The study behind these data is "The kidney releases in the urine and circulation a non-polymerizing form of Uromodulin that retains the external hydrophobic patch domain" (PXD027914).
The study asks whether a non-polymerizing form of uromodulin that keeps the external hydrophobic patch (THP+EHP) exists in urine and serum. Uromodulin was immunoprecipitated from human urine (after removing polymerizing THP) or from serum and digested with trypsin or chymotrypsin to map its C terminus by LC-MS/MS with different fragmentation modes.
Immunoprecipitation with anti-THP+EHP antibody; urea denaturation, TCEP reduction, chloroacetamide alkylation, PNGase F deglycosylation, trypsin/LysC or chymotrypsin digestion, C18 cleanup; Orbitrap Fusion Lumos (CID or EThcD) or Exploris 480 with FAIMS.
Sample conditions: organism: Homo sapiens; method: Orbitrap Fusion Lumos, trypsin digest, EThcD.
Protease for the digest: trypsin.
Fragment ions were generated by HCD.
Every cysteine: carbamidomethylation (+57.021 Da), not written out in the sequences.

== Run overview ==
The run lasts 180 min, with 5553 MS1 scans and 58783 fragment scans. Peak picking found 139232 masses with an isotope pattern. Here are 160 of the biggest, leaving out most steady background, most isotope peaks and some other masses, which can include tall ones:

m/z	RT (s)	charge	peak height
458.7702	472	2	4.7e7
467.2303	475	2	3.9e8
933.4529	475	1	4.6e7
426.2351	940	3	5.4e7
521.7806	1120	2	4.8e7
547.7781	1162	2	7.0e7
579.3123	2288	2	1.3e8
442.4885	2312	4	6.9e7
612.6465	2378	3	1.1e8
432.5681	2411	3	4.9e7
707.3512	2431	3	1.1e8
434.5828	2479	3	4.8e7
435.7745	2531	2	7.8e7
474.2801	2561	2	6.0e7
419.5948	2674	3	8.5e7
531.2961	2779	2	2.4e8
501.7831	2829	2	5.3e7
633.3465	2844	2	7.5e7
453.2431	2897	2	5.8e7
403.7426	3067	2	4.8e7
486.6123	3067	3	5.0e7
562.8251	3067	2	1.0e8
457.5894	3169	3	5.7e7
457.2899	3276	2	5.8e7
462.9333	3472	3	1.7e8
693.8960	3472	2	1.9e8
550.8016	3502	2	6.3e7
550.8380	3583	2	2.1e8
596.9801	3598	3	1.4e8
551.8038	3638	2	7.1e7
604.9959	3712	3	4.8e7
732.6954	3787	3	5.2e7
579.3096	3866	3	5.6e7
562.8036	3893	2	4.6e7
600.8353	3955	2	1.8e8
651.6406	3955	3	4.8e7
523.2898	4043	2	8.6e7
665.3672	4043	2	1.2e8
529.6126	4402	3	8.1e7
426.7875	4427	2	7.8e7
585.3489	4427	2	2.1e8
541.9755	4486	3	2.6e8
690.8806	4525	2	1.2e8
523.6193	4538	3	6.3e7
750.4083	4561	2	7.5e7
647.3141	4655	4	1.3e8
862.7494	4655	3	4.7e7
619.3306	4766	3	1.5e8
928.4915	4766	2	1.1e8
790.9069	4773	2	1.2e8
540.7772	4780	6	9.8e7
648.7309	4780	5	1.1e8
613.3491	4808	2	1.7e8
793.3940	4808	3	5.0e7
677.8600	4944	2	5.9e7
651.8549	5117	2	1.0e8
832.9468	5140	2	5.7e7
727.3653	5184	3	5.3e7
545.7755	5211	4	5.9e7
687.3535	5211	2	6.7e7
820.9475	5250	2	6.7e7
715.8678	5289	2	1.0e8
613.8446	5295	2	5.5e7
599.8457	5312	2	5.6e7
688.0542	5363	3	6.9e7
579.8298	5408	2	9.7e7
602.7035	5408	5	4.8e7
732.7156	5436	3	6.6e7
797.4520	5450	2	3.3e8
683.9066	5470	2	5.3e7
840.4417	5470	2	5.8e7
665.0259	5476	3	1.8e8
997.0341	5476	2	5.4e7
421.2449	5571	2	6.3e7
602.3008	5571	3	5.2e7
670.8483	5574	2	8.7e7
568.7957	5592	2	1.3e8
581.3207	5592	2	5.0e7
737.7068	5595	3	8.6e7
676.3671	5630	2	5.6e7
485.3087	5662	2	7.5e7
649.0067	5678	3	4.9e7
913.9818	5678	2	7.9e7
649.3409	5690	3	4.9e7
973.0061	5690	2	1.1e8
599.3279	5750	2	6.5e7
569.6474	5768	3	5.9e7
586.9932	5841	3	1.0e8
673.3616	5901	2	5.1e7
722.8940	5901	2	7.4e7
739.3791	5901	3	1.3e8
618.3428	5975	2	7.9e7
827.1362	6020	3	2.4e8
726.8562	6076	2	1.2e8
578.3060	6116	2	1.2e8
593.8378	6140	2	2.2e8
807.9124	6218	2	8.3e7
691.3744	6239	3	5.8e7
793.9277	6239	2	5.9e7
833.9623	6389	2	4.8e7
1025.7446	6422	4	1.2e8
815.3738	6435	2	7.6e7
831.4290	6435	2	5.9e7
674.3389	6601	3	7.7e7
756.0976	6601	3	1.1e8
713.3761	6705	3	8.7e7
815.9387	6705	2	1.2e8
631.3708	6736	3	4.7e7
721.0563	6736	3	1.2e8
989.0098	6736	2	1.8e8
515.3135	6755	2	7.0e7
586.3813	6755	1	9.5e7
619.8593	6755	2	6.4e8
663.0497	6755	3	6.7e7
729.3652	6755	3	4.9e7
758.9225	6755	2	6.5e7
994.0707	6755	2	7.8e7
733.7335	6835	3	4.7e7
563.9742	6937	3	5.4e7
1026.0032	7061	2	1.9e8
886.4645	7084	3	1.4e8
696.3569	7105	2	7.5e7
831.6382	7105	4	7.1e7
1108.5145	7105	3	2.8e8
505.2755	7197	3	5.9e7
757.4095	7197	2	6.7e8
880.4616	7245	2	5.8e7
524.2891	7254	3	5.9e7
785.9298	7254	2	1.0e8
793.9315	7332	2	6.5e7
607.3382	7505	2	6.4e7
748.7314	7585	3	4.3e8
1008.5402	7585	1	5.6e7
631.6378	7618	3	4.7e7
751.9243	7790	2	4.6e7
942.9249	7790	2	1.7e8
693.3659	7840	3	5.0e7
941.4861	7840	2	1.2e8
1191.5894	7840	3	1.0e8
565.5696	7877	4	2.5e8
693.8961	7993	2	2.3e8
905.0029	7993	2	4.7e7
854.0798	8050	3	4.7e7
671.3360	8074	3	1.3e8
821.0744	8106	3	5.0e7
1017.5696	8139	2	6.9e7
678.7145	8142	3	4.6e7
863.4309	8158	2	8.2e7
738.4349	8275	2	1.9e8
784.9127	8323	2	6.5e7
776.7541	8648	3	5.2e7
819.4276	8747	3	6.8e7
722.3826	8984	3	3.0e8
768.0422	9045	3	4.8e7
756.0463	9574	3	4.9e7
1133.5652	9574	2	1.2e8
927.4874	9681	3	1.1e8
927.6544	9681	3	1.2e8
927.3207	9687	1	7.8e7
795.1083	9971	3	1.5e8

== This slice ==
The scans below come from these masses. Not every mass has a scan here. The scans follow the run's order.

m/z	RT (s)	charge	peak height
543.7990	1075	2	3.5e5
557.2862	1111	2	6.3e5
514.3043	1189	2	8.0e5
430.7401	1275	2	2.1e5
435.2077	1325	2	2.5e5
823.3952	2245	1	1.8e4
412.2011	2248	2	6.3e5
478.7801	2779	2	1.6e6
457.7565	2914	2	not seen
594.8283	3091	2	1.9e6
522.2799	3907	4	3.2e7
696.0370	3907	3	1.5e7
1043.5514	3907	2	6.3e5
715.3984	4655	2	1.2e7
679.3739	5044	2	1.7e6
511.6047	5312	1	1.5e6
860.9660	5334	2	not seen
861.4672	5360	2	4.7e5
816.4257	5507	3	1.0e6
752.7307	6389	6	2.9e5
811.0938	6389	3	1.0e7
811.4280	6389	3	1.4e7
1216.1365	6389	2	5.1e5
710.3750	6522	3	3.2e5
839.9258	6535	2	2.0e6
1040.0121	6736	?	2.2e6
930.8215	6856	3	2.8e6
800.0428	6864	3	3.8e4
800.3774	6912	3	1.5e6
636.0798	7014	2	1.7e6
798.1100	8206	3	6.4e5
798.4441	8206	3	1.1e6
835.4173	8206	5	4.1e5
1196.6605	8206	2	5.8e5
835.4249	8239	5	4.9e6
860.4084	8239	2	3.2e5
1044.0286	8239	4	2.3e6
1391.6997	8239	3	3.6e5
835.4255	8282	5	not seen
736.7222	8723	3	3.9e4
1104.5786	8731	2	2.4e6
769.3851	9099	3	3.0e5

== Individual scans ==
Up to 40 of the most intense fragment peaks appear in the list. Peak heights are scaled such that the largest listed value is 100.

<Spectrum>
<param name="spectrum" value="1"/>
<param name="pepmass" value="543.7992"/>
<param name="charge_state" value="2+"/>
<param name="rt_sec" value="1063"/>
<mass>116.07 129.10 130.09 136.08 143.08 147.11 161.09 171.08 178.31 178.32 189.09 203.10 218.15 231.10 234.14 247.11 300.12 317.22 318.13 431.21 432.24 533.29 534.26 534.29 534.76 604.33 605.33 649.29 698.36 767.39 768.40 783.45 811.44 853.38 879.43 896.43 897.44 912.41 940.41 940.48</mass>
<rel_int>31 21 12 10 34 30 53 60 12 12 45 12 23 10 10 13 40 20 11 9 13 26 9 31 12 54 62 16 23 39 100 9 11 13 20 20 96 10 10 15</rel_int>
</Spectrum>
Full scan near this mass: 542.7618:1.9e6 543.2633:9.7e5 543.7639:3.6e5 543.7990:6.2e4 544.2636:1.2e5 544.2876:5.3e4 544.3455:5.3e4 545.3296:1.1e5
Identified fragments:
147.11 → y(1) +K
698.36 → b(6)
811.44 → b(7) +L
940.48 → b(8) +E
129.10 → y(1)-H2O
130.09 → y(1)-NH3
783.45 → a(7)
Putative peptide: RNDLAQLEK [fairly high]
Probable second peptide in the scan: STEYATDVAK (2+, m/z 542.76): b(2) 189.09, y(2) 218.15, y(3) 317.22, b(3) 318.13, y(4) 432.24, y(5) 533.29, y(6) 604.33, y(7) 767.39, y(8) 896.43

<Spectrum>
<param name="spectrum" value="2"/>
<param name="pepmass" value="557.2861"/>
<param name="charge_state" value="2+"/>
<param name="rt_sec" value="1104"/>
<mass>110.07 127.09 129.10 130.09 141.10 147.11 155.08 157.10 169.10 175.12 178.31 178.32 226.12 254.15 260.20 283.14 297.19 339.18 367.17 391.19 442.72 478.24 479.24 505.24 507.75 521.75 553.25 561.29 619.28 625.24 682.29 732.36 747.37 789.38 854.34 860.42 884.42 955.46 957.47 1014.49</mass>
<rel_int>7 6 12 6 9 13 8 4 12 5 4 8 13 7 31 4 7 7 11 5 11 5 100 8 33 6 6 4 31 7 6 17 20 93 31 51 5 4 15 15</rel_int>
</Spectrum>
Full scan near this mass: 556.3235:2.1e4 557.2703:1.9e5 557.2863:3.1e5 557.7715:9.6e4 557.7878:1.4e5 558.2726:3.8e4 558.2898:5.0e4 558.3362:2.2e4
Identified fragments:
175.12 → y(1) +R
391.19 → y(3) +SE
505.24 → y(4) +N
619.28 → y(5) +N
732.36 → y(6) +L
789.38 → y(7) +G
860.42 → y(8) +A
957.47 → y(9) +P
479.24 → y(9)^2
1014.49 → y(10) +G
507.75 → y(10)^2
157.10 → b(2) +VG
254.15 → b(3) +P
129.10 → a(2)
127.09 → GP-CO internal
141.10 → PA-CO internal
155.08 → GP internal
169.10 → PA internal
226.12 → GPA internal
283.14 → GPAG internal
Putative peptide: VGPAGLNNSER [high]
Probable second peptide in the scan: ASAHWEGDLK (2+, m/z 557.27): y(1) 147.11, y(2) 260.20, b(4) 367.17, b(5) 553.25, y(5) 561.29, b(6) 682.29, y(6) 747.37, b(8) 854.34, y(7) 884.42, y(8) 955.46

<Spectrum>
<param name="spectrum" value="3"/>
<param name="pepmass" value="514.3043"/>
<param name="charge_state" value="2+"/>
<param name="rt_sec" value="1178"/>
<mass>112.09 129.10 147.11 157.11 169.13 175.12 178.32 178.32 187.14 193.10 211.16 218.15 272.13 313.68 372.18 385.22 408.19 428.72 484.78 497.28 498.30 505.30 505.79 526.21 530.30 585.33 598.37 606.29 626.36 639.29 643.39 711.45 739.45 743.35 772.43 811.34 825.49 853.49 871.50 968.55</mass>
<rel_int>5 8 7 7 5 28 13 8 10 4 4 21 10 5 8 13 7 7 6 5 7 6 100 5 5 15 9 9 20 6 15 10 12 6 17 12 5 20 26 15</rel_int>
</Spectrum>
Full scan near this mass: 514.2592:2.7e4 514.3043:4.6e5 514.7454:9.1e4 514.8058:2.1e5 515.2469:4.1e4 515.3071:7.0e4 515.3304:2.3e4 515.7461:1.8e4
Identified fragments:
175.12 → y(1) +R
530.30 → y(4) +QIN
643.39 → y(5) +I
772.43 → y(6) +E
871.50 → y(7) +V
385.22 → b(3) +RVE
498.30 → b(4) +I
626.36 → b(5) +Q
313.68 → b(5)^2
739.45 → b(6) +I
853.49 → b(7) +N
157.11 → y(1)-H2O
272.13 → y(2)-NH3
598.37 → a(5)
711.45 → a(6)
825.49 → a(7)
505.30 → precursor-H2O^2
505.79 → precursor-NH3^2
112.09 → R-NH3 immonium
Putative peptide: RVEIQINR [fairly high]; alternatively RVELQINR [very low]
These differ only by I and L, which have the same mass.

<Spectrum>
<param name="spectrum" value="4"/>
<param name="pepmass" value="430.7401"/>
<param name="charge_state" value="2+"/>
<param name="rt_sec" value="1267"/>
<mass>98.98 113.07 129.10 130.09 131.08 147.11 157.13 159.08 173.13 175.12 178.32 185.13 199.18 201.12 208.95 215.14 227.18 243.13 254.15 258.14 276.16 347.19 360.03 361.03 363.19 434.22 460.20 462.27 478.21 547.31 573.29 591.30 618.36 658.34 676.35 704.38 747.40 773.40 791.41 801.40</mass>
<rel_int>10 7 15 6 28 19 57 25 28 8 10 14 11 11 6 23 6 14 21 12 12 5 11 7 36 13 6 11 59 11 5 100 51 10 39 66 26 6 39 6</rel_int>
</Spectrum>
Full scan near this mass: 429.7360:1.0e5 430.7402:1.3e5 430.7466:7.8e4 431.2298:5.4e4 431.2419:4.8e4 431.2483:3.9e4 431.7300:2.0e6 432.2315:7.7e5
Identified fragments:
147.11 → y(1) +K
276.16 → y(2) +E
347.19 → y(3) +A
434.22 → y(4) +S
547.31 → y(5) +L
676.35 → y(6) +E
185.13 → b(2) +AI
129.10 → y(1)-H2O
130.09 → y(1)-NH3
258.14 → y(2)-H2O
658.34 → y(6)-H2O
157.13 → a(2)
Putative peptide: AIELSAEK [high]

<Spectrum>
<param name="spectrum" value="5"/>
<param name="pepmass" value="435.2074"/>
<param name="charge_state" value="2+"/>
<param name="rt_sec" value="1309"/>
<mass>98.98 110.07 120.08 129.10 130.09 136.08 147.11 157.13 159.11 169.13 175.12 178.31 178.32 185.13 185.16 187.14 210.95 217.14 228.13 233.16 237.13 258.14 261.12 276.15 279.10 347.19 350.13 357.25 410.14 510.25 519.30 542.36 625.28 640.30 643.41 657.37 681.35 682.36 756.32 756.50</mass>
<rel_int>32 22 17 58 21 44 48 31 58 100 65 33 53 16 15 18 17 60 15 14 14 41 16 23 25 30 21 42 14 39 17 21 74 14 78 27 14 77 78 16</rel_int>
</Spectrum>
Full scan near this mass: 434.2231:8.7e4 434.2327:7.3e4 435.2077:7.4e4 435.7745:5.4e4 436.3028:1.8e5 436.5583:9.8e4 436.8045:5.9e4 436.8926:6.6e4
Identified fragments:
147.11 → y(1) +K
276.15 → y(2) +E
347.19 → y(3) +A
510.25 → y(4) +Y
625.28 → y(5) +D
756.32 → y(6) +M
129.10 → y(1)-H2O
130.09 → y(1)-NH3
258.14 → y(2)-H2O
217.14 → a(2)
350.13 → DYA internal
410.14 → MDY internal
136.08 → Y immonium
Putative peptide: LMDYAEK [high]

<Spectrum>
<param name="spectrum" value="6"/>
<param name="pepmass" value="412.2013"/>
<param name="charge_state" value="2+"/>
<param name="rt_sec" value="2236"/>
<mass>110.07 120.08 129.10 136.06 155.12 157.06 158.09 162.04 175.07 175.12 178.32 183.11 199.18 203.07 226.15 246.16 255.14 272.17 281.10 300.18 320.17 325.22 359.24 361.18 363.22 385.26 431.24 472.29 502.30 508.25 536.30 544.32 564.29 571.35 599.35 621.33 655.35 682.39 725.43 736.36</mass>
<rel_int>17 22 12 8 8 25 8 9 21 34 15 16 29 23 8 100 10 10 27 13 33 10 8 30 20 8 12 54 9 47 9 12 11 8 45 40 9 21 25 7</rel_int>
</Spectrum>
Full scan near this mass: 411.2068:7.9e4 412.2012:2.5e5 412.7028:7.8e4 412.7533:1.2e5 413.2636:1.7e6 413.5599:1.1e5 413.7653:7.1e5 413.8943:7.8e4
Identified fragments:
175.12 → y(1) +R
246.16 → y(2) +A
361.18 → y(3) +D
508.25 → y(4) +F
621.33 → y(5) +L
736.36 → y(6) +D
203.07 → b(2) +SD
158.09 → y(1)-NH3
175.07 → a(2)
120.08 → F immonium
Putative peptide: SDLFDAR [high]

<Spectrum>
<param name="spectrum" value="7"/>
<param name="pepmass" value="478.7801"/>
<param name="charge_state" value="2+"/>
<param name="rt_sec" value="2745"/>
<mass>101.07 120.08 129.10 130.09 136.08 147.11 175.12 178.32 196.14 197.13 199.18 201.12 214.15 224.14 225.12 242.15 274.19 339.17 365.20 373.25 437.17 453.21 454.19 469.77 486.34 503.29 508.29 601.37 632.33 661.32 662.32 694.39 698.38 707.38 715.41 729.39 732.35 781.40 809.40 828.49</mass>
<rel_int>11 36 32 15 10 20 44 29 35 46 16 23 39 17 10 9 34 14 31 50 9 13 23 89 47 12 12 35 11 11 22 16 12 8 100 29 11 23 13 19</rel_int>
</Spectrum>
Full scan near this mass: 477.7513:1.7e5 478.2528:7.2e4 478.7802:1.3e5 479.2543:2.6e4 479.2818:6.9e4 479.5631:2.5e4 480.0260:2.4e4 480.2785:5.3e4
Identified fragments:
175.12 → y(1) +R
274.19 → y(2) +V
373.25 → y(3) +V
486.34 → y(4) +L
601.37 → y(5) +D
715.41 → y(6) +N
828.49 → y(7) +L
242.15 → b(2) +QL
698.38 → y(6)-NH3
224.14 → b(2)-H2O
225.12 → b(2)-NH3
339.17 → b(3)-NH3
453.21 → b(4)-H2O
454.19 → b(4)-NH3
101.07 → a(1)
214.15 → a(2)
469.77 → precursor-H2O^2
Putative peptide: QLNDLVVR [high]

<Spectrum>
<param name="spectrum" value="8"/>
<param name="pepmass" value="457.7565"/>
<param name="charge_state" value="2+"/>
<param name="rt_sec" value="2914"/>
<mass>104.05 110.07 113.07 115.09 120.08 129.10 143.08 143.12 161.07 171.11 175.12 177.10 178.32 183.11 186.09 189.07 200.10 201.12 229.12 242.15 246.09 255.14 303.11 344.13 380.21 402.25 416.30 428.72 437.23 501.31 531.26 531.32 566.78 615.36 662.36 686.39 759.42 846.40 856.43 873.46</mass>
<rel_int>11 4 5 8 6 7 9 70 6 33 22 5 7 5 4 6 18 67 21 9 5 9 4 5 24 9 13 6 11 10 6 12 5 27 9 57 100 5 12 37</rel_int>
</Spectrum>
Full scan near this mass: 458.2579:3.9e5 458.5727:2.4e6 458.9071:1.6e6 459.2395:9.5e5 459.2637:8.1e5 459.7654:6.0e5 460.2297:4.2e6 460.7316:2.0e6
Identified fragments:
175.12 → y(1) +R
402.25 → y(3) +NL
501.31 → y(4) +V
615.36 → y(5) +N
686.39 → y(6) +A
229.12 → b(2) +DL
201.12 → a(2)
Putative peptide: DLANVNLR [fairly high]
Probable second peptide in the scan: AVAAGMNPMDLKR (3+, m/z 458.57): b(2) 171.11, b(3) 242.15, y(3) 416.30, y(4) 531.32, y(5) 662.36, y(6) 759.42, y(7) 873.46

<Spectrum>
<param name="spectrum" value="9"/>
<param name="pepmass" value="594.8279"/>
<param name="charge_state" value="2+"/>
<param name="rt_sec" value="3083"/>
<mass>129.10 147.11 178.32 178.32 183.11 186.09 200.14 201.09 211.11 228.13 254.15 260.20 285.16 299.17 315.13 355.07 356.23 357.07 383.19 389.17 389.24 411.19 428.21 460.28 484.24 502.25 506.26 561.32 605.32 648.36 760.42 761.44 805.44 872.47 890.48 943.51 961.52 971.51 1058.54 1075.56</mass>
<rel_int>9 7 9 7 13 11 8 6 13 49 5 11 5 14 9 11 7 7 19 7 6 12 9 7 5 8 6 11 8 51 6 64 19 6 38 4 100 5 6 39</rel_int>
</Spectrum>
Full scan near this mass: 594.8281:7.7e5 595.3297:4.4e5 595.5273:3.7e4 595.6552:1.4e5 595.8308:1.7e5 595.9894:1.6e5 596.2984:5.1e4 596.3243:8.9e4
Identified fragments:
147.11 → y(1) +K
260.20 → y(2) +I
389.24 → y(3) +E
460.28 → y(4) +A
561.32 → y(5) +T
648.36 → y(6) +S
761.44 → y(7) +L
890.48 → y(8) +E
961.52 → y(9) +A
1075.56 → y(10) +N
228.13 → b(2) +IN
299.17 → b(3) +A
428.21 → b(4) +E
129.10 → y(1)-H2O
872.47 → y(8)-H2O
943.51 → y(9)-H2O
1058.54 → y(10)-NH3
211.11 → b(2)-NH3
411.19 → b(4)-NH3
200.14 → a(2)
186.09 → NA internal
201.09 → AE internal
315.13 → NAE internal
389.17 → STAE internal
Putative peptide: INAELSTAEIK [high]

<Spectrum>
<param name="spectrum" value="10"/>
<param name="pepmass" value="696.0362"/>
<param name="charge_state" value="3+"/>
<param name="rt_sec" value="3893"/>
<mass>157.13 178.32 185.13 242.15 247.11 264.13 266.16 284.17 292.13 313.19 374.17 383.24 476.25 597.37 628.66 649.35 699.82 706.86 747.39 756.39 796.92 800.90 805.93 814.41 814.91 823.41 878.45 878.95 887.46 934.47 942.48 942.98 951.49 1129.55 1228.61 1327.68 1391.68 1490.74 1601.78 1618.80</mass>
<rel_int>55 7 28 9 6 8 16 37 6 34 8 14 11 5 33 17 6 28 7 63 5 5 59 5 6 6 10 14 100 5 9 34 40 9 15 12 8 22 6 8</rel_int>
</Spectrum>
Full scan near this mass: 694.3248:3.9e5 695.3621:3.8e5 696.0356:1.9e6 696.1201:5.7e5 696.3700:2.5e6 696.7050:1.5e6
Identified fragments:
284.17 → y(2) +HK
383.24 → y(3) +V
597.37 → y(5) +TI
649.35 → y(11)^2
706.86 → y(12)^2 +D
756.39 → y(13)^2 +V
805.93 → y(14)^2 +V
887.46 → y(15)^2 +Y
951.49 → y(16)^2 +Q
185.13 → b(2) +AL
313.19 → b(3) +Q
476.25 → b(4) +Y
266.16 → y(2)-H2O
747.39 → y(13)-H2O^2
796.92 → y(14)-H2O^2
878.45 → y(15)-H2O^2
878.95 → y(15)-NH3^2
942.48 → y(16)-H2O^2
942.98 → y(16)-NH3^2
157.13 → a(2)
242.15 → LQ internal
264.13 → QY-CO internal
292.13 → QY internal
Putative peptide: ALQYVVDNDRDSLTIVHK [high]

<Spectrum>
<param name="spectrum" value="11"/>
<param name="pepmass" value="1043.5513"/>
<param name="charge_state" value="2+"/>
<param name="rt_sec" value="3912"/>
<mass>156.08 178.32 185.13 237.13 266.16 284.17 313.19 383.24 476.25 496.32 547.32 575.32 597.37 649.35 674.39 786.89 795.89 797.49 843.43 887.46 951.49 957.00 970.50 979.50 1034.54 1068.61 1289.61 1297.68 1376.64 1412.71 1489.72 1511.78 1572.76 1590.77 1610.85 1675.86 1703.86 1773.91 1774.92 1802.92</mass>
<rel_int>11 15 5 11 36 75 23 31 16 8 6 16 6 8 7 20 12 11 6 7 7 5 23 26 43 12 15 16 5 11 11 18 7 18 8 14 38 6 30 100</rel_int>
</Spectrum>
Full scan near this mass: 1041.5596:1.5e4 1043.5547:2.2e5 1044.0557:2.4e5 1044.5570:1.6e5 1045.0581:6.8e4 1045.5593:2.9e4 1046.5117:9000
Same neutral mass as scan 10, at another charge and at about the same time. Recurring here: that scan's b(3), b(4), y(2), y(3), y(5), y(11)^2, y(15)^2 and y(16)^2.
Identified fragments:
284.17 → y(2) +HK
383.24 → y(3) +V
496.32 → y(4) +I
597.37 → y(5) +T
797.49 → y(7) +SL
1068.61 → y(9) +RD
1297.68 → y(11) +ND
649.35 → y(11)^2
1412.71 → y(12) +D
1511.78 → y(13) +V
1610.85 → y(14) +V
1773.91 → y(15) +Y
887.46 → y(15)^2
951.49 → y(16)^2 +Q
185.13 → b(2) +AL
313.19 → b(3) +Q
476.25 → b(4) +Y
575.32 → b(5) +V
674.39 → b(6) +V
1289.61 → b(11)
1376.64 → b(12) +S
1489.72 → b(13) +L
1590.77 → b(14) +T
795.89 → b(14)^2
1703.86 → b(15) +I
1802.92 → b(16) +V
970.50 → b(17)^2 +H
266.16 → y(2)-H2O
1572.76 → b(14)-H2O
786.89 → b(14)-H2O^2
843.43 → b(15)-H2O^2
547.32 → a(5)
1675.86 → a(15)
1774.92 → a(16)
1034.54 → precursor-H2O^2
237.13 → VH internal
Putative peptide: ALQYVVDNDRDSLTIVHK [high]

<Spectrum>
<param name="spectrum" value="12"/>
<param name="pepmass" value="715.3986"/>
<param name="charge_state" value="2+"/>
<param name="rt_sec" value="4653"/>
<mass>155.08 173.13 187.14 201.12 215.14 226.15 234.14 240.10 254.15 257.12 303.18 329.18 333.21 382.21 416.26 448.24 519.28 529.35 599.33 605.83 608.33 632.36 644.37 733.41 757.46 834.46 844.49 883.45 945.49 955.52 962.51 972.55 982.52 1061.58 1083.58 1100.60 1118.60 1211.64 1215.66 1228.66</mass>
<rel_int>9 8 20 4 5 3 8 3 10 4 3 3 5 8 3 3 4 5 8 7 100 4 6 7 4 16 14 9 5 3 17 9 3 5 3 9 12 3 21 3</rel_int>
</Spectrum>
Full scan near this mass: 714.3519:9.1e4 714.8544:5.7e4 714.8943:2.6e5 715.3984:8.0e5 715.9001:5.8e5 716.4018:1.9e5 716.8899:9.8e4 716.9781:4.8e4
Identified fragments:
234.14 → y(2) +SK
333.21 → y(3) +V
448.24 → y(4) +D
519.28 → y(5) +A
632.36 → y(6) +L
733.41 → y(7) +T
834.46 → y(8) +T
962.51 → y(9) +Q
1061.58 → y(10) +V
1118.60 → y(11) +G
1215.66 → y(12) +P
608.33 → y(12)^2
215.14 → b(2) +TL
945.49 → y(9)-NH3
1100.60 → y(11)-H2O
599.33 → y(12)-H2O^2
187.14 → a(2)
155.08 → PG internal
254.15 → PGV internal
382.21 → PGVQ internal
Putative peptide: TLPGVQTTLADVSK [high]
Probable second peptide in the scan: SIQQQSLDLLQR (2+, m/z 714.89): b(2) 201.12, y(2) 303.18, b(3) 329.18, y(3) 416.26, y(4) 529.35, y(5) 644.37, y(6) 757.46, y(7) 844.49, y(8) 972.55, y(10) 1228.66

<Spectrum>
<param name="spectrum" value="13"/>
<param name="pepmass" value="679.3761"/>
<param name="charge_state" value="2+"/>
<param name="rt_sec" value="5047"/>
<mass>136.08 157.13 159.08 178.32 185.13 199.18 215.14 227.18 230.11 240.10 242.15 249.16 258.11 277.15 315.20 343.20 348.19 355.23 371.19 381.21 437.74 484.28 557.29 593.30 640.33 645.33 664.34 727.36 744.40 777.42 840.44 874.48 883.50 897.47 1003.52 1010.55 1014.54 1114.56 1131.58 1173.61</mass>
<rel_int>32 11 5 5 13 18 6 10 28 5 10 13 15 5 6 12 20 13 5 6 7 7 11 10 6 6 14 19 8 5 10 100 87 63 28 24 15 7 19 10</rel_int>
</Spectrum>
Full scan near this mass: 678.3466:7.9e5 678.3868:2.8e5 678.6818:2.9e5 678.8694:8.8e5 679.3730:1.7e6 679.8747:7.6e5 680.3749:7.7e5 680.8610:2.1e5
Identified fragments:
640.33 → y(6)
727.36 → y(7) +S
840.44 → y(8) +I
897.47 → y(9) +G
1010.55 → y(10) +I
1173.61 → y(11) +Y
185.13 → b(2) +AL
348.19 → b(3) +Y
157.13 → a(2)
136.08 → Y immonium
Putative peptide: ALYIGISSYSGVK [fairly high]

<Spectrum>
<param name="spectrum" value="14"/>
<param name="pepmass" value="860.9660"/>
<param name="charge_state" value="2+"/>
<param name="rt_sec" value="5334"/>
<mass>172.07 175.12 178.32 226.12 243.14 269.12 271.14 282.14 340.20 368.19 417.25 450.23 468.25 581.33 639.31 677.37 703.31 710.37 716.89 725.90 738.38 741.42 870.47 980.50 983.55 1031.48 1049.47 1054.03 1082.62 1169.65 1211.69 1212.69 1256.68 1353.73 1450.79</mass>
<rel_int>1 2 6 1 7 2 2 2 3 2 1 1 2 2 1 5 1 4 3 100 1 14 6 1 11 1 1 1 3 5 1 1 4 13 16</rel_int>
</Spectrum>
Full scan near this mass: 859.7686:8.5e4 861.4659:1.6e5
Identified fragments:
175.12 → y(1) +R
417.25 → y(3) +LE
741.42 → y(6) +PQV
870.47 → y(7) +E
983.55 → y(8) +L
1082.62 → y(9) +V
1169.65 → y(10) +S
1256.68 → y(11) +S
1353.73 → y(12) +P
677.37 → y(12)^2
1450.79 → y(13) +P
725.90 → y(13)^2
172.07 → b(3) +GGG
271.14 → b(4) +V
368.19 → b(5) +P
639.31 → b(8) +PSS
738.38 → b(9) +V
980.50 → b(11) +LE
716.89 → y(13)-H2O^2
243.14 → a(4)
340.20 → a(5)
226.12 → PQ internal
282.14 → PPS internal
468.25 → LEPQ internal
581.33 → PPSSVL internal
Putative peptide: GGGVPPSSVLEPQVLER [high]

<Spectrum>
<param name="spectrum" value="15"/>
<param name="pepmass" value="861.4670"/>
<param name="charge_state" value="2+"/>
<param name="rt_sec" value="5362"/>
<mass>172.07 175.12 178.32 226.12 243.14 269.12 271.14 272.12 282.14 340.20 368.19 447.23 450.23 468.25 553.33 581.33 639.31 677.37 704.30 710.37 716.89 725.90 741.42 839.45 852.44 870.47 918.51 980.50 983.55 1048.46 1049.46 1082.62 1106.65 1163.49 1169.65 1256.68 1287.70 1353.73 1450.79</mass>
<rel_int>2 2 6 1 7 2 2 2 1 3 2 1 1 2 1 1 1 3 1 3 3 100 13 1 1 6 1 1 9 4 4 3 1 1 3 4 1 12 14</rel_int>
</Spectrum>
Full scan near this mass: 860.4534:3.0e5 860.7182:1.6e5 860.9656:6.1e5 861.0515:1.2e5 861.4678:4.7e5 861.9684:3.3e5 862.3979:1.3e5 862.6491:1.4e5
Identified fragments:
175.12 → y(1) +R
741.42 → y(6)
870.47 → y(7) +E
983.55 → y(8) +L
1082.62 → y(9) +V
1169.65 → y(10) +S
1256.68 → y(11) +S
1353.73 → y(12) +P
677.37 → y(12)^2
1450.79 → y(13) +P
725.90 → y(13)^2
172.07 → b(3) +GGG
271.14 → b(4) +V
368.19 → b(5) +P
639.31 → b(8) +PSS
980.50 → b(11) +VLE
716.89 → y(13)-H2O^2
447.23 → b(6)-H2O
243.14 → a(4)
340.20 → a(5)
226.12 → PQ internal
272.12 → PSS internal
282.14 → PPS internal
468.25 → LEPQ internal
581.33 → PPSSVL internal
Putative peptide: GGGVPPSSVLEPQVLER via the M+1 peak [high]

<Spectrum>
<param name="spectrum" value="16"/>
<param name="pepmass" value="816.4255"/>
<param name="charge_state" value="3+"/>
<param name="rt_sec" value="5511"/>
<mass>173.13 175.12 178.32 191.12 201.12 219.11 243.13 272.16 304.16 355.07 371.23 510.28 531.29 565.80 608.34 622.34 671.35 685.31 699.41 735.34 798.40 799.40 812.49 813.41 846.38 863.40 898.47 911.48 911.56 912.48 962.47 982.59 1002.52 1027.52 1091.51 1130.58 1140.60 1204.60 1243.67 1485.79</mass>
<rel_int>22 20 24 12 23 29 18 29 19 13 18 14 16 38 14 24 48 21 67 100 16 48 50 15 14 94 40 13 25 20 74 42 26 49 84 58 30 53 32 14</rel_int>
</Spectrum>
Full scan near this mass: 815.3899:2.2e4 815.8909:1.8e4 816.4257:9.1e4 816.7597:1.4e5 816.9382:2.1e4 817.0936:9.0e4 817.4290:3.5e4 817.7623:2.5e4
Identified fragments:
175.12 → y(1) +R
304.16 → y(2) +E
531.29 → y(4) +NL
735.34 → y(6) +GM(+15.99)
863.40 → y(7) +Q
962.47 → y(8) +V
1091.51 → y(9) +E
1204.60 → y(10) +L
219.11 → b(2) +FA
1002.52 → b(10)
1130.58 → b(11) +Q
565.80 → b(11)^2
1243.67 → b(12) +L
622.34 → b(12)^2
1485.79 → b(14) +LE
671.35 → y(6)-CH4SO
799.40 → y(7)-CH4SO
846.38 → y(7)-NH3
898.47 → y(8)-CH4SO
1027.52 → y(9)-CH4SO
1140.60 → y(10)-CH4SO
191.12 → a(2)
243.13 → LE internal
Putative peptide: FAVKPGVSSEQLLEVQGM(+15.99)NLER [high]

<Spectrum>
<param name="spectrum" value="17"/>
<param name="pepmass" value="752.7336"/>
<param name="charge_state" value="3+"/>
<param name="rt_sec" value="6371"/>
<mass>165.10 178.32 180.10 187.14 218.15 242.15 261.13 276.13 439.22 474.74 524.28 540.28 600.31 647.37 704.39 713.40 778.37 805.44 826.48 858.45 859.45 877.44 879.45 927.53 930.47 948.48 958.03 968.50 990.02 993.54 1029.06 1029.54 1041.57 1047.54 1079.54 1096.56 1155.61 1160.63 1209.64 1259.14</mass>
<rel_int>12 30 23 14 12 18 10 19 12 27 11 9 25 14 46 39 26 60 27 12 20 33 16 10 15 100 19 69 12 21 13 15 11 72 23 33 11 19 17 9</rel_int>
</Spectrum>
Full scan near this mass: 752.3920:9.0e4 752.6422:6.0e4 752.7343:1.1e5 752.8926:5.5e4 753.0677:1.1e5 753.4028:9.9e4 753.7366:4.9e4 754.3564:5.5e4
Identified fragments:
218.15 → y(2) +AK
647.37 → y(7)
704.39 → y(8) +G
805.44 → y(9) +T
968.50 → y(10) +Y
1096.56 → y(11) +Q
1209.64 → y(12) +L
778.37 → b(7)
877.44 → b(8) +V
439.22 → b(8)^2
948.48 → b(9) +A
474.74 → b(9)^2
1047.54 → b(10) +V
524.28 → b(10)^2
1160.63 → b(11) +L
1079.54 → y(11)-NH3
930.47 → b(9)-H2O
1029.54 → b(10)-H2O
242.15 → LQ internal
Putative peptide: HPVTLDDVAVLQYTGGTTGLAK [fairly high]

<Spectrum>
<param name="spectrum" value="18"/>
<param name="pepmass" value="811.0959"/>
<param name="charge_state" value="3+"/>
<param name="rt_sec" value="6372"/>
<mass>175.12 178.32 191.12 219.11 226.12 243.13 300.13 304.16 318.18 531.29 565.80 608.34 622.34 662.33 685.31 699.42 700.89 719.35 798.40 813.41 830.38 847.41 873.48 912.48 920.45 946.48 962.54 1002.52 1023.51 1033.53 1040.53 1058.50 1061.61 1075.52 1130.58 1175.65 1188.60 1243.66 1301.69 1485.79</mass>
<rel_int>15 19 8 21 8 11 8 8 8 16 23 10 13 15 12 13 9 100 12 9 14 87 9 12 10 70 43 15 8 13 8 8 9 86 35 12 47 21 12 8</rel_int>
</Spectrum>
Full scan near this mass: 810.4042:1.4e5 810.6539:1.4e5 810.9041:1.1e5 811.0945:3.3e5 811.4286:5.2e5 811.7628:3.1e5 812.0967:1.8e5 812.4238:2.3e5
Compared with scan 16, the neutral mass is about 15.99 Da lighter. Recurring here: scan 16's b(11), b(11)^2, b(12), b(12)^2, b(14), y(1), y(2) and y(4). Moved by the same mass: scan 16's y(6) to 719.35, y(7) to 847.41, y(8) to 946.48, y(9) to 1075.52, y(10) to 1188.60.
Identified fragments:
175.12 → y(1) +R
304.16 → y(2) +E
531.29 → y(4) +NL
662.33 → y(5) +M
719.35 → y(6) +G
847.41 → y(7) +Q
946.48 → y(8) +V
1075.52 → y(9) +E
1188.60 → y(10) +L
1301.69 → y(11) +L
219.11 → b(2) +FA
318.18 → b(3) +V
699.42 → b(7)
873.48 → b(9) +SS
1002.52 → b(10) +E
1130.58 → b(11) +Q
565.80 → b(11)^2
1243.66 → b(12) +L
622.34 → b(12)^2
1485.79 → b(14) +LE
830.38 → y(7)-NH3
1058.50 → y(9)-NH3
191.12 → a(2)
243.13 → LE internal
Putative peptide: FAVKPGVSSEQLLEVQGMNLER [high]

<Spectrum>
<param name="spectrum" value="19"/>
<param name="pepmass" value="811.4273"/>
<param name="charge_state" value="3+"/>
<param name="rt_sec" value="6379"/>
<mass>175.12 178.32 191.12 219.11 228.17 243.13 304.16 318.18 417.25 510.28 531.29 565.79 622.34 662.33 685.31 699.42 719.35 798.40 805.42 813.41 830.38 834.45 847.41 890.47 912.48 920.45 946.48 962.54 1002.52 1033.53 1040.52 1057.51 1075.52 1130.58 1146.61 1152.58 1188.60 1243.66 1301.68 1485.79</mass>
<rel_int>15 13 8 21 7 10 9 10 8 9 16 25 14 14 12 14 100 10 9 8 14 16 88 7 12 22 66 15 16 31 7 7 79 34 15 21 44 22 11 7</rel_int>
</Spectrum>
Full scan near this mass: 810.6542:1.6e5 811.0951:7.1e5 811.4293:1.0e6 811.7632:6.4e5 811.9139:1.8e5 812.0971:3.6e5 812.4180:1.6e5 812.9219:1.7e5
Identified fragments:
175.12 → y(1) +R
304.16 → y(2) +E
417.25 → y(3) +L
531.29 → y(4) +N
662.33 → y(5) +M
719.35 → y(6) +G
847.41 → y(7) +Q
946.48 → y(8) +V
1075.52 → y(9) +E
1188.60 → y(10) +L
1301.68 → y(11) +L
219.11 → b(2) +FA
318.18 → b(3) +V
699.42 → b(7)
1002.52 → b(10) +SSE
1130.58 → b(11) +Q
565.79 → b(11)^2
1243.66 → b(12) +L
622.34 → b(12)^2
1485.79 → b(14) +LE
830.38 → y(7)-NH3
1057.51 → y(9)-H2O
191.12 → a(2)
805.42 → precursor-NH3^3
228.17 → VK internal
243.13 → LE internal
Putative peptide: FAVKPGVSSEQLLEVQGMNLER via the M+1 peak [high]

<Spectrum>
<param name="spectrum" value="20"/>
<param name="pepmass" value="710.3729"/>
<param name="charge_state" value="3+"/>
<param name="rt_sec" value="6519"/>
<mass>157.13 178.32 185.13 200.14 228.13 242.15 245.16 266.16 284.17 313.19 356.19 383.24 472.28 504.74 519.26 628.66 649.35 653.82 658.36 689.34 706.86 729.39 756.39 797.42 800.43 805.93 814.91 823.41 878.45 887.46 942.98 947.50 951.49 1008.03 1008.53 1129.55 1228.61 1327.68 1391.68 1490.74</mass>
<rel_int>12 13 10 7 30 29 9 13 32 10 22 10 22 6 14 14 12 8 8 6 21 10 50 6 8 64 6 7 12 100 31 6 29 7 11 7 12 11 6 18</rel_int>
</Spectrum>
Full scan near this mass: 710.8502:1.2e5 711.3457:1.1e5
Compared with scan 11, this peptide measures about 43.01 Da heavier. The peaks in common include that scan's y(2), y(3), y(11)^2, y(15)^2 and y(16)^2. Moved by the same mass: scan 11's b(2) to 228.13, b(3) to 356.19, b(4) to 519.26.
Identified fragments:
284.17 → y(2) +HK
383.24 → y(3) +V
649.35 → y(11)^2
706.86 → y(12)^2 +D
756.39 → y(13)^2 +V
805.93 → y(14)^2 +V
887.46 → y(15)^2 +Y
951.49 → y(16)^2 +Q
1008.03 → y(17)^2 +L
228.13 → b(2) +(+43.01)-AL
356.19 → b(3) +Q
519.26 → b(4) +Y
266.16 → y(2)-H2O
797.42 → y(14)-NH3^2
878.45 → y(15)-H2O^2
942.98 → y(16)-NH3^2
200.14 → a(2)
242.15 → LQ internal
1008.53 → y(17)^2 isotope
Putative peptide: (+43.01)-ALQYVVDNDRDSLTIVHK [fairly high]

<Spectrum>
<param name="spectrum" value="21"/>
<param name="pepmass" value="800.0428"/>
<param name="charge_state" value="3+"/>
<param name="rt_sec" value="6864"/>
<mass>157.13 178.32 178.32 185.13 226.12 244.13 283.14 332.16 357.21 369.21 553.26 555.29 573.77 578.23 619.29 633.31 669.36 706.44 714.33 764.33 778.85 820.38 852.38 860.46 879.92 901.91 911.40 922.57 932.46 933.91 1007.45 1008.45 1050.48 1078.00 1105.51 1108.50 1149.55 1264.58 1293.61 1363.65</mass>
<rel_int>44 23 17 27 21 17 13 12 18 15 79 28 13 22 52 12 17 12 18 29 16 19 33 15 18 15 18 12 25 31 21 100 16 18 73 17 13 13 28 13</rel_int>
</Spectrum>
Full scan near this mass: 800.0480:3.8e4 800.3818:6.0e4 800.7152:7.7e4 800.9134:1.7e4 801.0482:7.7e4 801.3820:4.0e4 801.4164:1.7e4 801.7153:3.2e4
Identified fragments:
578.23 → y(5)
764.33 → y(7) +SV
911.40 → y(8) +F
1008.45 → y(9) +P
1105.51 → y(10) +P
553.26 → y(10)^2
1078.00 → y(18)^2
244.13 → b(2) +KD
619.29 → b(5) +PFM
573.77 → b(9)^2
1293.61 → b(10) +F
226.12 → b(2)-H2O
332.16 → PFS internal
Putative peptide: KDPFMLHYNFPPFSVGECGR [fairly high]

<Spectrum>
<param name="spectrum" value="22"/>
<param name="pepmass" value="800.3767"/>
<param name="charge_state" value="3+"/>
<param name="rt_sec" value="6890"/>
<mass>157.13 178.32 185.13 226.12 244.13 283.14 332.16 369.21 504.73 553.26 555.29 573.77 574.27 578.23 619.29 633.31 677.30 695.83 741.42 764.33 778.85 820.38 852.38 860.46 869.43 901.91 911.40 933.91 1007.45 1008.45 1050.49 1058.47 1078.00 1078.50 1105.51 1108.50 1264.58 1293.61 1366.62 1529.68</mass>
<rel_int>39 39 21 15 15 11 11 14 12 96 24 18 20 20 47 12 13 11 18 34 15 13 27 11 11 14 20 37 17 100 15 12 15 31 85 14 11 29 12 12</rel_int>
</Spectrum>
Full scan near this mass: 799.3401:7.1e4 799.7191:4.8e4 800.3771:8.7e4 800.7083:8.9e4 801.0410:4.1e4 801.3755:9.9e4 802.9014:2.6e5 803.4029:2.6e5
Identified fragments:
578.23 → y(5)
677.30 → y(6) +V
764.33 → y(7) +S
911.40 → y(8) +F
1008.45 → y(9) +P
504.73 → y(9)^2
1105.51 → y(10) +P
553.26 → y(10)^2
1366.62 → y(12) +NF
1529.68 → y(13) +Y
1078.00 → y(18)^2
244.13 → b(2) +KD
619.29 → b(5) +PFM
869.43 → b(7) +LH
573.77 → b(9)^2 +YN
1293.61 → b(10) +F
695.83 → b(11)^2 +P
226.12 → b(2)-H2O
332.16 → PFS internal
574.27 → b(9)^2 isotope
1078.50 → y(18)^2 isotope
Putative peptide: KDPFMLHYNFPPFSVGECGR via the M+1 peak [high]

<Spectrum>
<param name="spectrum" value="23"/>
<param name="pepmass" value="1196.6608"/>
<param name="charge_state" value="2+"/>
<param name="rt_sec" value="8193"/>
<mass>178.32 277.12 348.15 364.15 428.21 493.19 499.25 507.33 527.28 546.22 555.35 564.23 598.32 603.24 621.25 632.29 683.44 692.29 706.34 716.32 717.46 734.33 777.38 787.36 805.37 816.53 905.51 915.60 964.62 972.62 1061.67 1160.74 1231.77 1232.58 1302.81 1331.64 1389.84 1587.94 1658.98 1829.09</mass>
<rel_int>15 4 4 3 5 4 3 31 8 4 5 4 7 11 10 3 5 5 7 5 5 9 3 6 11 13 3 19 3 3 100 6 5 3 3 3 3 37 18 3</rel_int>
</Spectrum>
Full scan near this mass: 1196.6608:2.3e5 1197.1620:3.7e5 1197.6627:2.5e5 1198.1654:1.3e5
Identified fragments:
555.35 → y(6)
683.44 → y(7) +K
964.62 → y(10) +PLA
1061.67 → y(11) +P
1160.74 → y(12) +V
1231.77 → y(13) +A
1302.81 → y(14) +A
1389.84 → y(15) +S
1587.94 → y(17) +PT
1658.98 → y(18) +A
1829.09 → y(20) +GI
364.15 → b(3) +SEF
493.19 → b(4) +E
564.23 → b(5) +A
621.25 → b(6) +G
734.33 → b(7) +I
805.37 → b(8) +A
1232.58 → b(13)
1331.64 → b(14) +V
546.22 → b(5)-H2O
603.24 → b(6)-H2O
716.32 → b(7)-H2O
787.36 → b(8)-H2O
706.34 → a(7)
777.38 → a(8)
277.12 → EF internal
348.15 → FEA internal
428.21 → PTSAA internal
507.33 → PPLAK internal
527.28 → PTSAAV internal
Putative peptide: SEFEAGIAPTSAAVPPLAKPIVVGA [high]

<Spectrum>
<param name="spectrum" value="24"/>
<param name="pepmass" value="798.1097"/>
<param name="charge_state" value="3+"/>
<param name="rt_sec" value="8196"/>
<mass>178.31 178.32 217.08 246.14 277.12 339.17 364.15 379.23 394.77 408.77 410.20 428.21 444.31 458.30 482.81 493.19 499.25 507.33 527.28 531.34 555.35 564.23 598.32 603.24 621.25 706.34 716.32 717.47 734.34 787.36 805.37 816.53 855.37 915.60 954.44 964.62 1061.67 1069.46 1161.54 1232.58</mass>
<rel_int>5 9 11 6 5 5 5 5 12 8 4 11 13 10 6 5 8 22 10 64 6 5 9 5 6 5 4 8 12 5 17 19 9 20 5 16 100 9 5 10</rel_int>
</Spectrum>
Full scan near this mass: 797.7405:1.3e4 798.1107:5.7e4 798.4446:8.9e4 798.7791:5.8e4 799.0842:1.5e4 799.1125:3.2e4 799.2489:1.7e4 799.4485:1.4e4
The same neutral mass as scan 23, in a different charge state and at about the same time. Shared peaks include scan 23's b(5), b(6), b(7), b(8), b(13), y(6), y(10) and y(11).
Identified fragments:
246.14 → y(3) +VGA
555.35 → y(6) +PIV
964.62 → y(10)
482.81 → y(10)^2
1061.67 → y(11) +P
531.34 → y(11)^2
217.08 → b(2) +SE
364.15 → b(3) +F
493.19 → b(4) +E
564.23 → b(5) +A
621.25 → b(6) +G
734.34 → b(7) +I
805.37 → b(8) +A
1161.54 → b(12)
1232.58 → b(13) +A
603.24 → b(6)-H2O
716.32 → b(7)-H2O
787.36 → b(8)-H2O
706.34 → a(7)
277.12 → EF internal
379.23 → PPLA internal
428.21 → PTSAA internal
507.33 → PPLAK internal
527.28 → PTSAAV internal
Putative peptide: SEFEAGIAPTSAAVPPLAKPIVVGA [high]

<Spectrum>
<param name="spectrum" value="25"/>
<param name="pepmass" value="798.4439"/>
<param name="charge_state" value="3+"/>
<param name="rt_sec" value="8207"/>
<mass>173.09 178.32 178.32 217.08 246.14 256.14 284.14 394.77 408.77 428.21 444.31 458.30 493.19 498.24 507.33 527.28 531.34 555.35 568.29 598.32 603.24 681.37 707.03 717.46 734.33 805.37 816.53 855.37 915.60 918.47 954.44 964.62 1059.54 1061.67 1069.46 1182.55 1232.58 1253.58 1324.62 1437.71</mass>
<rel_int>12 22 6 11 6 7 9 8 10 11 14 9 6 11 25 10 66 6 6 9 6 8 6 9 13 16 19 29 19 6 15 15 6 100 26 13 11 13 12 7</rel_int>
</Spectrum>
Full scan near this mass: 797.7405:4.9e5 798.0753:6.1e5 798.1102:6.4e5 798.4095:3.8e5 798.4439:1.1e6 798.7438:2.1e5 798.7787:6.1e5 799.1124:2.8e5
Identified fragments:
246.14 → y(3) +VGA
555.35 → y(6) +PIV
964.62 → y(10)
1061.67 → y(11) +P
531.34 → y(11)^2
217.08 → b(2) +SE
493.19 → b(4) +FE
734.33 → b(7) +AGI
805.37 → b(8) +A
1232.58 → b(13)
603.24 → b(6)-H2O
428.21 → PTSAA internal
507.33 → PPLAK internal
527.28 → PTSAAV internal
Putative peptide: SEFEAGIAPTSAAVPPLAKPIVVGA via the M+1 peak [fairly high]

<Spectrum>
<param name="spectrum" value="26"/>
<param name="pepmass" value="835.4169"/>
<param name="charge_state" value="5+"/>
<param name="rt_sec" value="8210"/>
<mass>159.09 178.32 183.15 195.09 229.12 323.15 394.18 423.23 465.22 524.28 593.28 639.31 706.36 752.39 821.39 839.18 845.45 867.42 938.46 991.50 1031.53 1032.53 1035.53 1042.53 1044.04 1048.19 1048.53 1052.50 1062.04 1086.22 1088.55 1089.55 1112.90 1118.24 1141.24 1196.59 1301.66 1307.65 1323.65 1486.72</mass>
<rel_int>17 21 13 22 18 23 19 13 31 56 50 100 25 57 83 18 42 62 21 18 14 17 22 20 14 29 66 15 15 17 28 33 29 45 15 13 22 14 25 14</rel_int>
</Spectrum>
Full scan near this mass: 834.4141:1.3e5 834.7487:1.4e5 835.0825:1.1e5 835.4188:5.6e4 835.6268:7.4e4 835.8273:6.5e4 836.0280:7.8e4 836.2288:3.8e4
Identified fragments:
423.23 → y(3) +TFR
524.28 → y(4) +T
639.31 → y(5) +D
752.39 → y(6) +L
867.42 → y(7) +D
938.46 → y(8) +A
1052.50 → y(9) +N
1323.65 → y(12) +GLT
1486.72 → y(13) +Y
991.50 → y(26)^3
1048.19 → y(28)^3 +GL
1118.24 → y(30)^3 +PL
195.09 → b(2) +GH
323.15 → b(3) +Q
394.18 → b(4) +A
465.22 → b(5) +A
593.28 → b(6) +Q
706.36 → b(7) +L
821.39 → b(8) +D
1031.53 → b(10) +PL
1088.55 → b(11) +G
1062.04 → b(20)^2
1141.24 → b(32)^3
229.12 → LD internal
159.09 → W immonium
1032.53 → b(10) isotope
1048.53 → y(28)^3 isotope
1089.55 → b(11) isotope
Putative peptide: GHQAAQLDPLGLWQRPAPADLSINHYGLTNADLDTTFR [fairly high]

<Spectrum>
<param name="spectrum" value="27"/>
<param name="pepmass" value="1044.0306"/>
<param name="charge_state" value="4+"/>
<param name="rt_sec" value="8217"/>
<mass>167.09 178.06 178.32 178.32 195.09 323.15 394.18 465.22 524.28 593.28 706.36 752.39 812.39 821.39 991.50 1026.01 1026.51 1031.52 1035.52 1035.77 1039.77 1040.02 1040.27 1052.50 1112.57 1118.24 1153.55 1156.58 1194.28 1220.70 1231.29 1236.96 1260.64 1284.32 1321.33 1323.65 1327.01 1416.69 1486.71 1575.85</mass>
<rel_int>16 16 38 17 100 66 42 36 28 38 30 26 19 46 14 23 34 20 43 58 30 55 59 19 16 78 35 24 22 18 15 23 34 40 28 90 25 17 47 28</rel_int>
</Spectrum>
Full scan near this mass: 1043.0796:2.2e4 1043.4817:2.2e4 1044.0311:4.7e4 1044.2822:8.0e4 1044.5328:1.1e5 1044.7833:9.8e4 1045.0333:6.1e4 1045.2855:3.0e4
The same neutral mass as scan 26, at another charge and at about the same time. Recurring here: that scan's b(10), y(4), y(6), y(9), y(12), y(13), y(26)^3 and y(30)^3.
Identified fragments:
524.28 → y(4)
752.39 → y(6) +LD
1052.50 → y(9) +NAD
1153.55 → y(10) +T
1323.65 → y(12) +GL
1486.71 → y(13) +Y
812.39 → y(14)^2 +H
1026.01 → y(18)^2
991.50 → y(26)^3
1118.24 → y(30)^3
1156.58 → y(31)^3 +D
1194.28 → y(32)^3 +L
1236.96 → y(33)^3 +Q
1260.64 → y(34)^3 +A
1284.32 → y(35)^3 +A
1327.01 → y(36)^3 +Q
195.09 → b(2) +GH
323.15 → b(3) +Q
394.18 → b(4) +A
465.22 → b(5) +A
593.28 → b(6) +Q
706.36 → b(7) +L
821.39 → b(8) +D
1031.52 → b(10) +PL
167.09 → a(2)
1039.77 → precursor-NH3^4
1026.51 → y(18)^2 isotope
1040.02 → precursor-NH3^4 isotope
1040.27 → precursor-NH3^4 2nd isotope
Putative peptide: GHQAAQLDPLGLWQRPAPADLSINHYGLTNADLDTTFR [fairly high]

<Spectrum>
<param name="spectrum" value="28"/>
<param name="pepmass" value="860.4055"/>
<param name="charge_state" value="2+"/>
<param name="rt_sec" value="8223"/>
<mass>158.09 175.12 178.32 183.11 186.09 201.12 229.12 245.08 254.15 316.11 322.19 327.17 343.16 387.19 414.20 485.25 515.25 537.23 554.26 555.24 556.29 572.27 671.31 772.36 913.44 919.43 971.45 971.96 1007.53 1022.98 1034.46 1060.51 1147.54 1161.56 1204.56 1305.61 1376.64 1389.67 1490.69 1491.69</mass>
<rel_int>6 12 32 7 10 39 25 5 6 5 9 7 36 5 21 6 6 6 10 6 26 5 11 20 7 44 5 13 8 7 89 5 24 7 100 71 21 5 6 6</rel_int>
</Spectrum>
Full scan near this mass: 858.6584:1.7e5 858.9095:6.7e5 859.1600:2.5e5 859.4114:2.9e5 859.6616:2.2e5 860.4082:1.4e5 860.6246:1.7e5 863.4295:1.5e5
Identified fragments:
175.12 → y(1) +R
322.19 → y(2) +F
485.25 → y(3) +Y
556.29 → y(4) +A
671.31 → y(5) +D
772.36 → y(6) +T
919.43 → y(7) +F
1034.46 → y(8) +D
1147.54 → y(9) +I
1204.56 → y(10) +G
1305.61 → y(11) +T
1376.64 → y(12) +A
1490.69 → y(13) +N
229.12 → b(2) +DL
343.16 → b(3) +N
414.20 → b(4) +A
515.25 → b(5) +T
572.27 → b(6) +G
158.09 → y(1)-NH3
554.26 → b(6)-H2O
555.24 → b(6)-NH3
201.12 → a(2)
186.09 → NA internal
387.19 → TGID internal
1491.69 → y(13) isotope
Putative peptide: DLNATGIDFTDAYFR via the M+1 peak [high]

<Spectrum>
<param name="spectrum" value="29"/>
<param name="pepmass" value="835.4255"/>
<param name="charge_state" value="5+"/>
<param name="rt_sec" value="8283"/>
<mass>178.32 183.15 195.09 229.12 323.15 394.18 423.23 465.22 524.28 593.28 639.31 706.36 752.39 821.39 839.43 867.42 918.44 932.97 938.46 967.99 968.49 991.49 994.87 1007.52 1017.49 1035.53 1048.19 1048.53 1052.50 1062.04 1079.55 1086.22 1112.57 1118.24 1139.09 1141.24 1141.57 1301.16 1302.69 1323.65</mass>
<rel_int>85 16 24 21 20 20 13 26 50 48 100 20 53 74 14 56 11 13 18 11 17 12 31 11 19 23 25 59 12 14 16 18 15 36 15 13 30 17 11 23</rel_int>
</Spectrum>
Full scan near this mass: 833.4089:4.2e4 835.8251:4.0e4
The same neutral mass as scan 27, at another charge. The peaks in common include that scan's b(7), b(8), y(4), y(6), y(9), y(12), y(26)^3 and y(30)^3.
Identified fragments:
423.23 → y(3) +TFR
524.28 → y(4) +T
639.31 → y(5) +D
752.39 → y(6) +L
867.42 → y(7) +D
938.46 → y(8) +A
1052.50 → y(9) +N
1323.65 → y(12) +GLT
991.49 → y(26)^3
1048.19 → y(28)^3 +GL
1118.24 → y(30)^3 +PL
195.09 → b(2) +GH
323.15 → b(3) +Q
394.18 → b(4) +A
465.22 → b(5) +A
593.28 → b(6) +Q
706.36 → b(7) +L
821.39 → b(8) +D
918.44 → b(9) +P
1062.04 → b(20)^2
1007.52 → b(28)^3
1141.24 → b(32)^3
229.12 → LD internal
1048.53 → y(28)^3 isotope
1141.57 → b(32)^3 isotope
Putative peptide: GHQAAQLDPLGLWQRPAPADLSINHYGLTNADLDTTFR [high]

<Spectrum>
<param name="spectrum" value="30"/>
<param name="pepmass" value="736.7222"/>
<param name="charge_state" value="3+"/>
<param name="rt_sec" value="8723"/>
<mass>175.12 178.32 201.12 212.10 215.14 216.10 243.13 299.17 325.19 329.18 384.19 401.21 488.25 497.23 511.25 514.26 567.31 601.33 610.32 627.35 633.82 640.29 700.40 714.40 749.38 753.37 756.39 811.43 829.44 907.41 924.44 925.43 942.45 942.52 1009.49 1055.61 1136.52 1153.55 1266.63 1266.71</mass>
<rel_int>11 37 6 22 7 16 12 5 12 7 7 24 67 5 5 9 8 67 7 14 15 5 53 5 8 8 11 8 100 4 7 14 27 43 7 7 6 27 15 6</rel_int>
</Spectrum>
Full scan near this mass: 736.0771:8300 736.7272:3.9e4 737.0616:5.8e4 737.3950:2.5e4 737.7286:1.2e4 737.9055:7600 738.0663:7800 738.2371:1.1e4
Identified fragments:
175.12 → y(1) +R
401.21 → y(3) +PE
488.25 → y(4) +S
601.33 → y(5) +L
700.40 → y(6) +V
829.44 → y(7) +E
942.52 → y(8) +L
1055.61 → y(9) +L
1266.71 → y(11) +PN
216.10 → b(2) +TN
329.18 → b(3) +L
514.26 → b(5) +GQ
627.35 → b(6) +I
756.39 → b(7) +E
942.45 → b(9) +GE
1153.55 → b(11) +PN
1266.63 → b(12) +L
384.19 → y(3)-NH3
811.43 → y(7)-H2O
497.23 → b(5)-NH3
610.32 → b(6)-NH3
924.44 → b(9)-H2O
925.43 → b(9)-NH3
1136.52 → b(11)-NH3
201.12 → LS internal
212.10 → PN internal
215.14 → IE-CO internal
243.13 → IE internal
299.17 → LGQ internal
325.19 → PNL internal
567.31 → PNLLE internal
Putative peptide: TNLGQIEGEPNLLEVLSPER [high]

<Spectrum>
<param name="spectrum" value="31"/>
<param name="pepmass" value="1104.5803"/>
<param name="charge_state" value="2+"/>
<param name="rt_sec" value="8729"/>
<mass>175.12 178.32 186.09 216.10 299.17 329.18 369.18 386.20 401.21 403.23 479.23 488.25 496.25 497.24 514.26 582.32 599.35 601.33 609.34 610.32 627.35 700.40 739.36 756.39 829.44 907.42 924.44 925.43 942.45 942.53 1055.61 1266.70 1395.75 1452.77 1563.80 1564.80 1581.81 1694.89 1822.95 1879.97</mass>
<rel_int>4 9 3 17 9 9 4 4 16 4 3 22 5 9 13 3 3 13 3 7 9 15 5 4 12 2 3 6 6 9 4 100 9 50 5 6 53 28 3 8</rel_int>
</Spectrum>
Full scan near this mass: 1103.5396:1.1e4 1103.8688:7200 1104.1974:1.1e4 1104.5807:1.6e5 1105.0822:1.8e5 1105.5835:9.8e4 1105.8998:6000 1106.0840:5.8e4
The same neutral mass as scan 30, in a different charge state and at about the same time. The peaks in common include scan 30's y(3), y(4), y(5), y(6), y(7), y(8), y(9) and y(11).
Identified fragments:
175.12 → y(1) +R
401.21 → y(3) +PE
488.25 → y(4) +S
601.33 → y(5) +L
700.40 → y(6) +V
829.44 → y(7) +E
942.53 → y(8) +L
1055.61 → y(9) +L
1266.70 → y(11) +PN
1395.75 → y(12) +E
1452.77 → y(13) +G
1581.81 → y(14) +E
1694.89 → y(15) +I
1822.95 → y(16) +Q
1879.97 → y(17) +G
216.10 → b(2) +TN
329.18 → b(3) +L
386.20 → b(4) +G
514.26 → b(5) +Q
627.35 → b(6) +I
756.39 → b(7) +E
942.45 → b(9) +GE
1563.80 → y(14)-H2O
369.18 → b(4)-NH3
496.25 → b(5)-H2O
497.24 → b(5)-NH3
609.34 → b(6)-H2O
610.32 → b(6)-NH3
739.36 → b(7)-NH3
924.44 → b(9)-H2O
925.43 → b(9)-NH3
599.35 → a(6)
186.09 → GQ internal
299.17 → LGQ internal
1564.80 → y(14)-H2O isotope
Putative peptide: TNLGQIEGEPNLLEVLSPER [high]

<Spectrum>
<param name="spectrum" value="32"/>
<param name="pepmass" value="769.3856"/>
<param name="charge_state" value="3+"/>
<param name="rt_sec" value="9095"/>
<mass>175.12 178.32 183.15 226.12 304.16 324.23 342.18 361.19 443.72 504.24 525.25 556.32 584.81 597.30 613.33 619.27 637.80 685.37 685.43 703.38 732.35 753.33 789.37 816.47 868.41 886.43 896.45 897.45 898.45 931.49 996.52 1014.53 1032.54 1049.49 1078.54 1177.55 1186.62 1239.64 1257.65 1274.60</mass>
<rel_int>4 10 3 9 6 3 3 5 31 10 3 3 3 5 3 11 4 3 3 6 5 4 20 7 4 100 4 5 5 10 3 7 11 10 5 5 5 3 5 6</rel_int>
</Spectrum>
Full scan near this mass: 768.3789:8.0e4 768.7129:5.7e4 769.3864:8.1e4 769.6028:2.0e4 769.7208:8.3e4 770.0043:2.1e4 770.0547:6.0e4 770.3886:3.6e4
Identified fragments:
175.12 → y(1) +R
304.16 → y(2) +E
504.24 → y(4) +AE
619.27 → y(5) +D
732.35 → y(6) +I
789.37 → y(7) +G
886.43 → y(8) +P
443.72 → y(8)^2
1049.49 → y(9) +Y
525.25 → y(9)^2
1177.55 → y(11) +GA
1274.60 → y(12) +P
637.80 → y(12)^2
342.18 → b(3) +MPI
556.32 → b(5) +LT
703.38 → b(6) +F
816.47 → b(7) +I
931.49 → b(8) +D
1032.54 → b(9) +T
1186.62 → b(11) +PG
1257.65 → b(12) +A
868.41 → y(8)-H2O
685.37 → b(6)-H2O
1014.53 → b(9)-H2O
1239.64 → b(12)-H2O
226.12 → PGA internal
324.23 → PIL internal
685.43 → PILTFI internal
Putative peptide: MPILTFIDTPGAYPGIDAEER [high]

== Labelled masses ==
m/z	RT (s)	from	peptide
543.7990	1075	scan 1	RNDLAQLEK
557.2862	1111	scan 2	VGPAGLNNSER
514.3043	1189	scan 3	RVEIQINR
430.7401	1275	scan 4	AIELSAEK
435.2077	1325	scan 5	LMDYAEK
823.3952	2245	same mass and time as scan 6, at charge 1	SDLFDAR
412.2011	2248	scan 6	SDLFDAR
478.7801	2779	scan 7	QLNDLVVR
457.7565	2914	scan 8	DLANVNLR
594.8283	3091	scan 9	INAELSTAEIK
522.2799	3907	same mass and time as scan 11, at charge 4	ALQYVVDNDRDSLTIVHK
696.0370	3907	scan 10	ALQYVVDNDRDSLTIVHK
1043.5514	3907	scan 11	ALQYVVDNDRDSLTIVHK
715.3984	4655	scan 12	TLPGVQTTLADVSK
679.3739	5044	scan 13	ALYIGISSYSGVK
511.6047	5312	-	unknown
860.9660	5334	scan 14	GGGVPPSSVLEPQVLER
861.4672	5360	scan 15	GGGVPPSSVLEPQVLER via the M+1 peak
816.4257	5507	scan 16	FAVKPGVSSEQLLEVQGM(+15.99)NLER
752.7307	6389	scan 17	HPVTLDDVAVLQYTGGTTGLAK
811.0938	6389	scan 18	FAVKPGVSSEQLLEVQGMNLER
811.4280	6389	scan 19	FAVKPGVSSEQLLEVQGMNLER via the M+1 peak
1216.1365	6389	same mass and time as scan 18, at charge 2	FAVKPGVSSEQLLEVQGMNLER
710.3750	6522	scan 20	(+43.01)-ALQYVVDNDRDSLTIVHK
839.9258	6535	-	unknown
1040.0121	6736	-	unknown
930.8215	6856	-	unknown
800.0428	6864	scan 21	KDPFMLHYNFPPFSVGECGR
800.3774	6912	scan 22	KDPFMLHYNFPPFSVGECGR via the M+1 peak
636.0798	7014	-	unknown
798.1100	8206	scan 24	SEFEAGIAPTSAAVPPLAKPIVVGA
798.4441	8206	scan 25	SEFEAGIAPTSAAVPPLAKPIVVGA via the M+1 peak
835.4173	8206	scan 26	GHQAAQLDPLGLWQRPAPADLSINHYGLTNADLDTTFR
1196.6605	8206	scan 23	SEFEAGIAPTSAAVPPLAKPIVVGA
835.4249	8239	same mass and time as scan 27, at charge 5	GHQAAQLDPLGLWQRPAPADLSINHYGLTNADLDTTFR
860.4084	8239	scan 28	DLNATGIDFTDAYFR via the M+1 peak
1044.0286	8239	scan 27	GHQAAQLDPLGLWQRPAPADLSINHYGLTNADLDTTFR
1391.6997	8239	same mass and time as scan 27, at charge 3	GHQAAQLDPLGLWQRPAPADLSINHYGLTNADLDTTFR
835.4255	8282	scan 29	GHQAAQLDPLGLWQRPAPADLSINHYGLTNADLDTTFR
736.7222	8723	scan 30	TNLGQIEGEPNLLEVLSPER
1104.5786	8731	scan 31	TNLGQIEGEPNLLEVLSPER
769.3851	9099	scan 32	MPILTFIDTPGAYPGIDAEER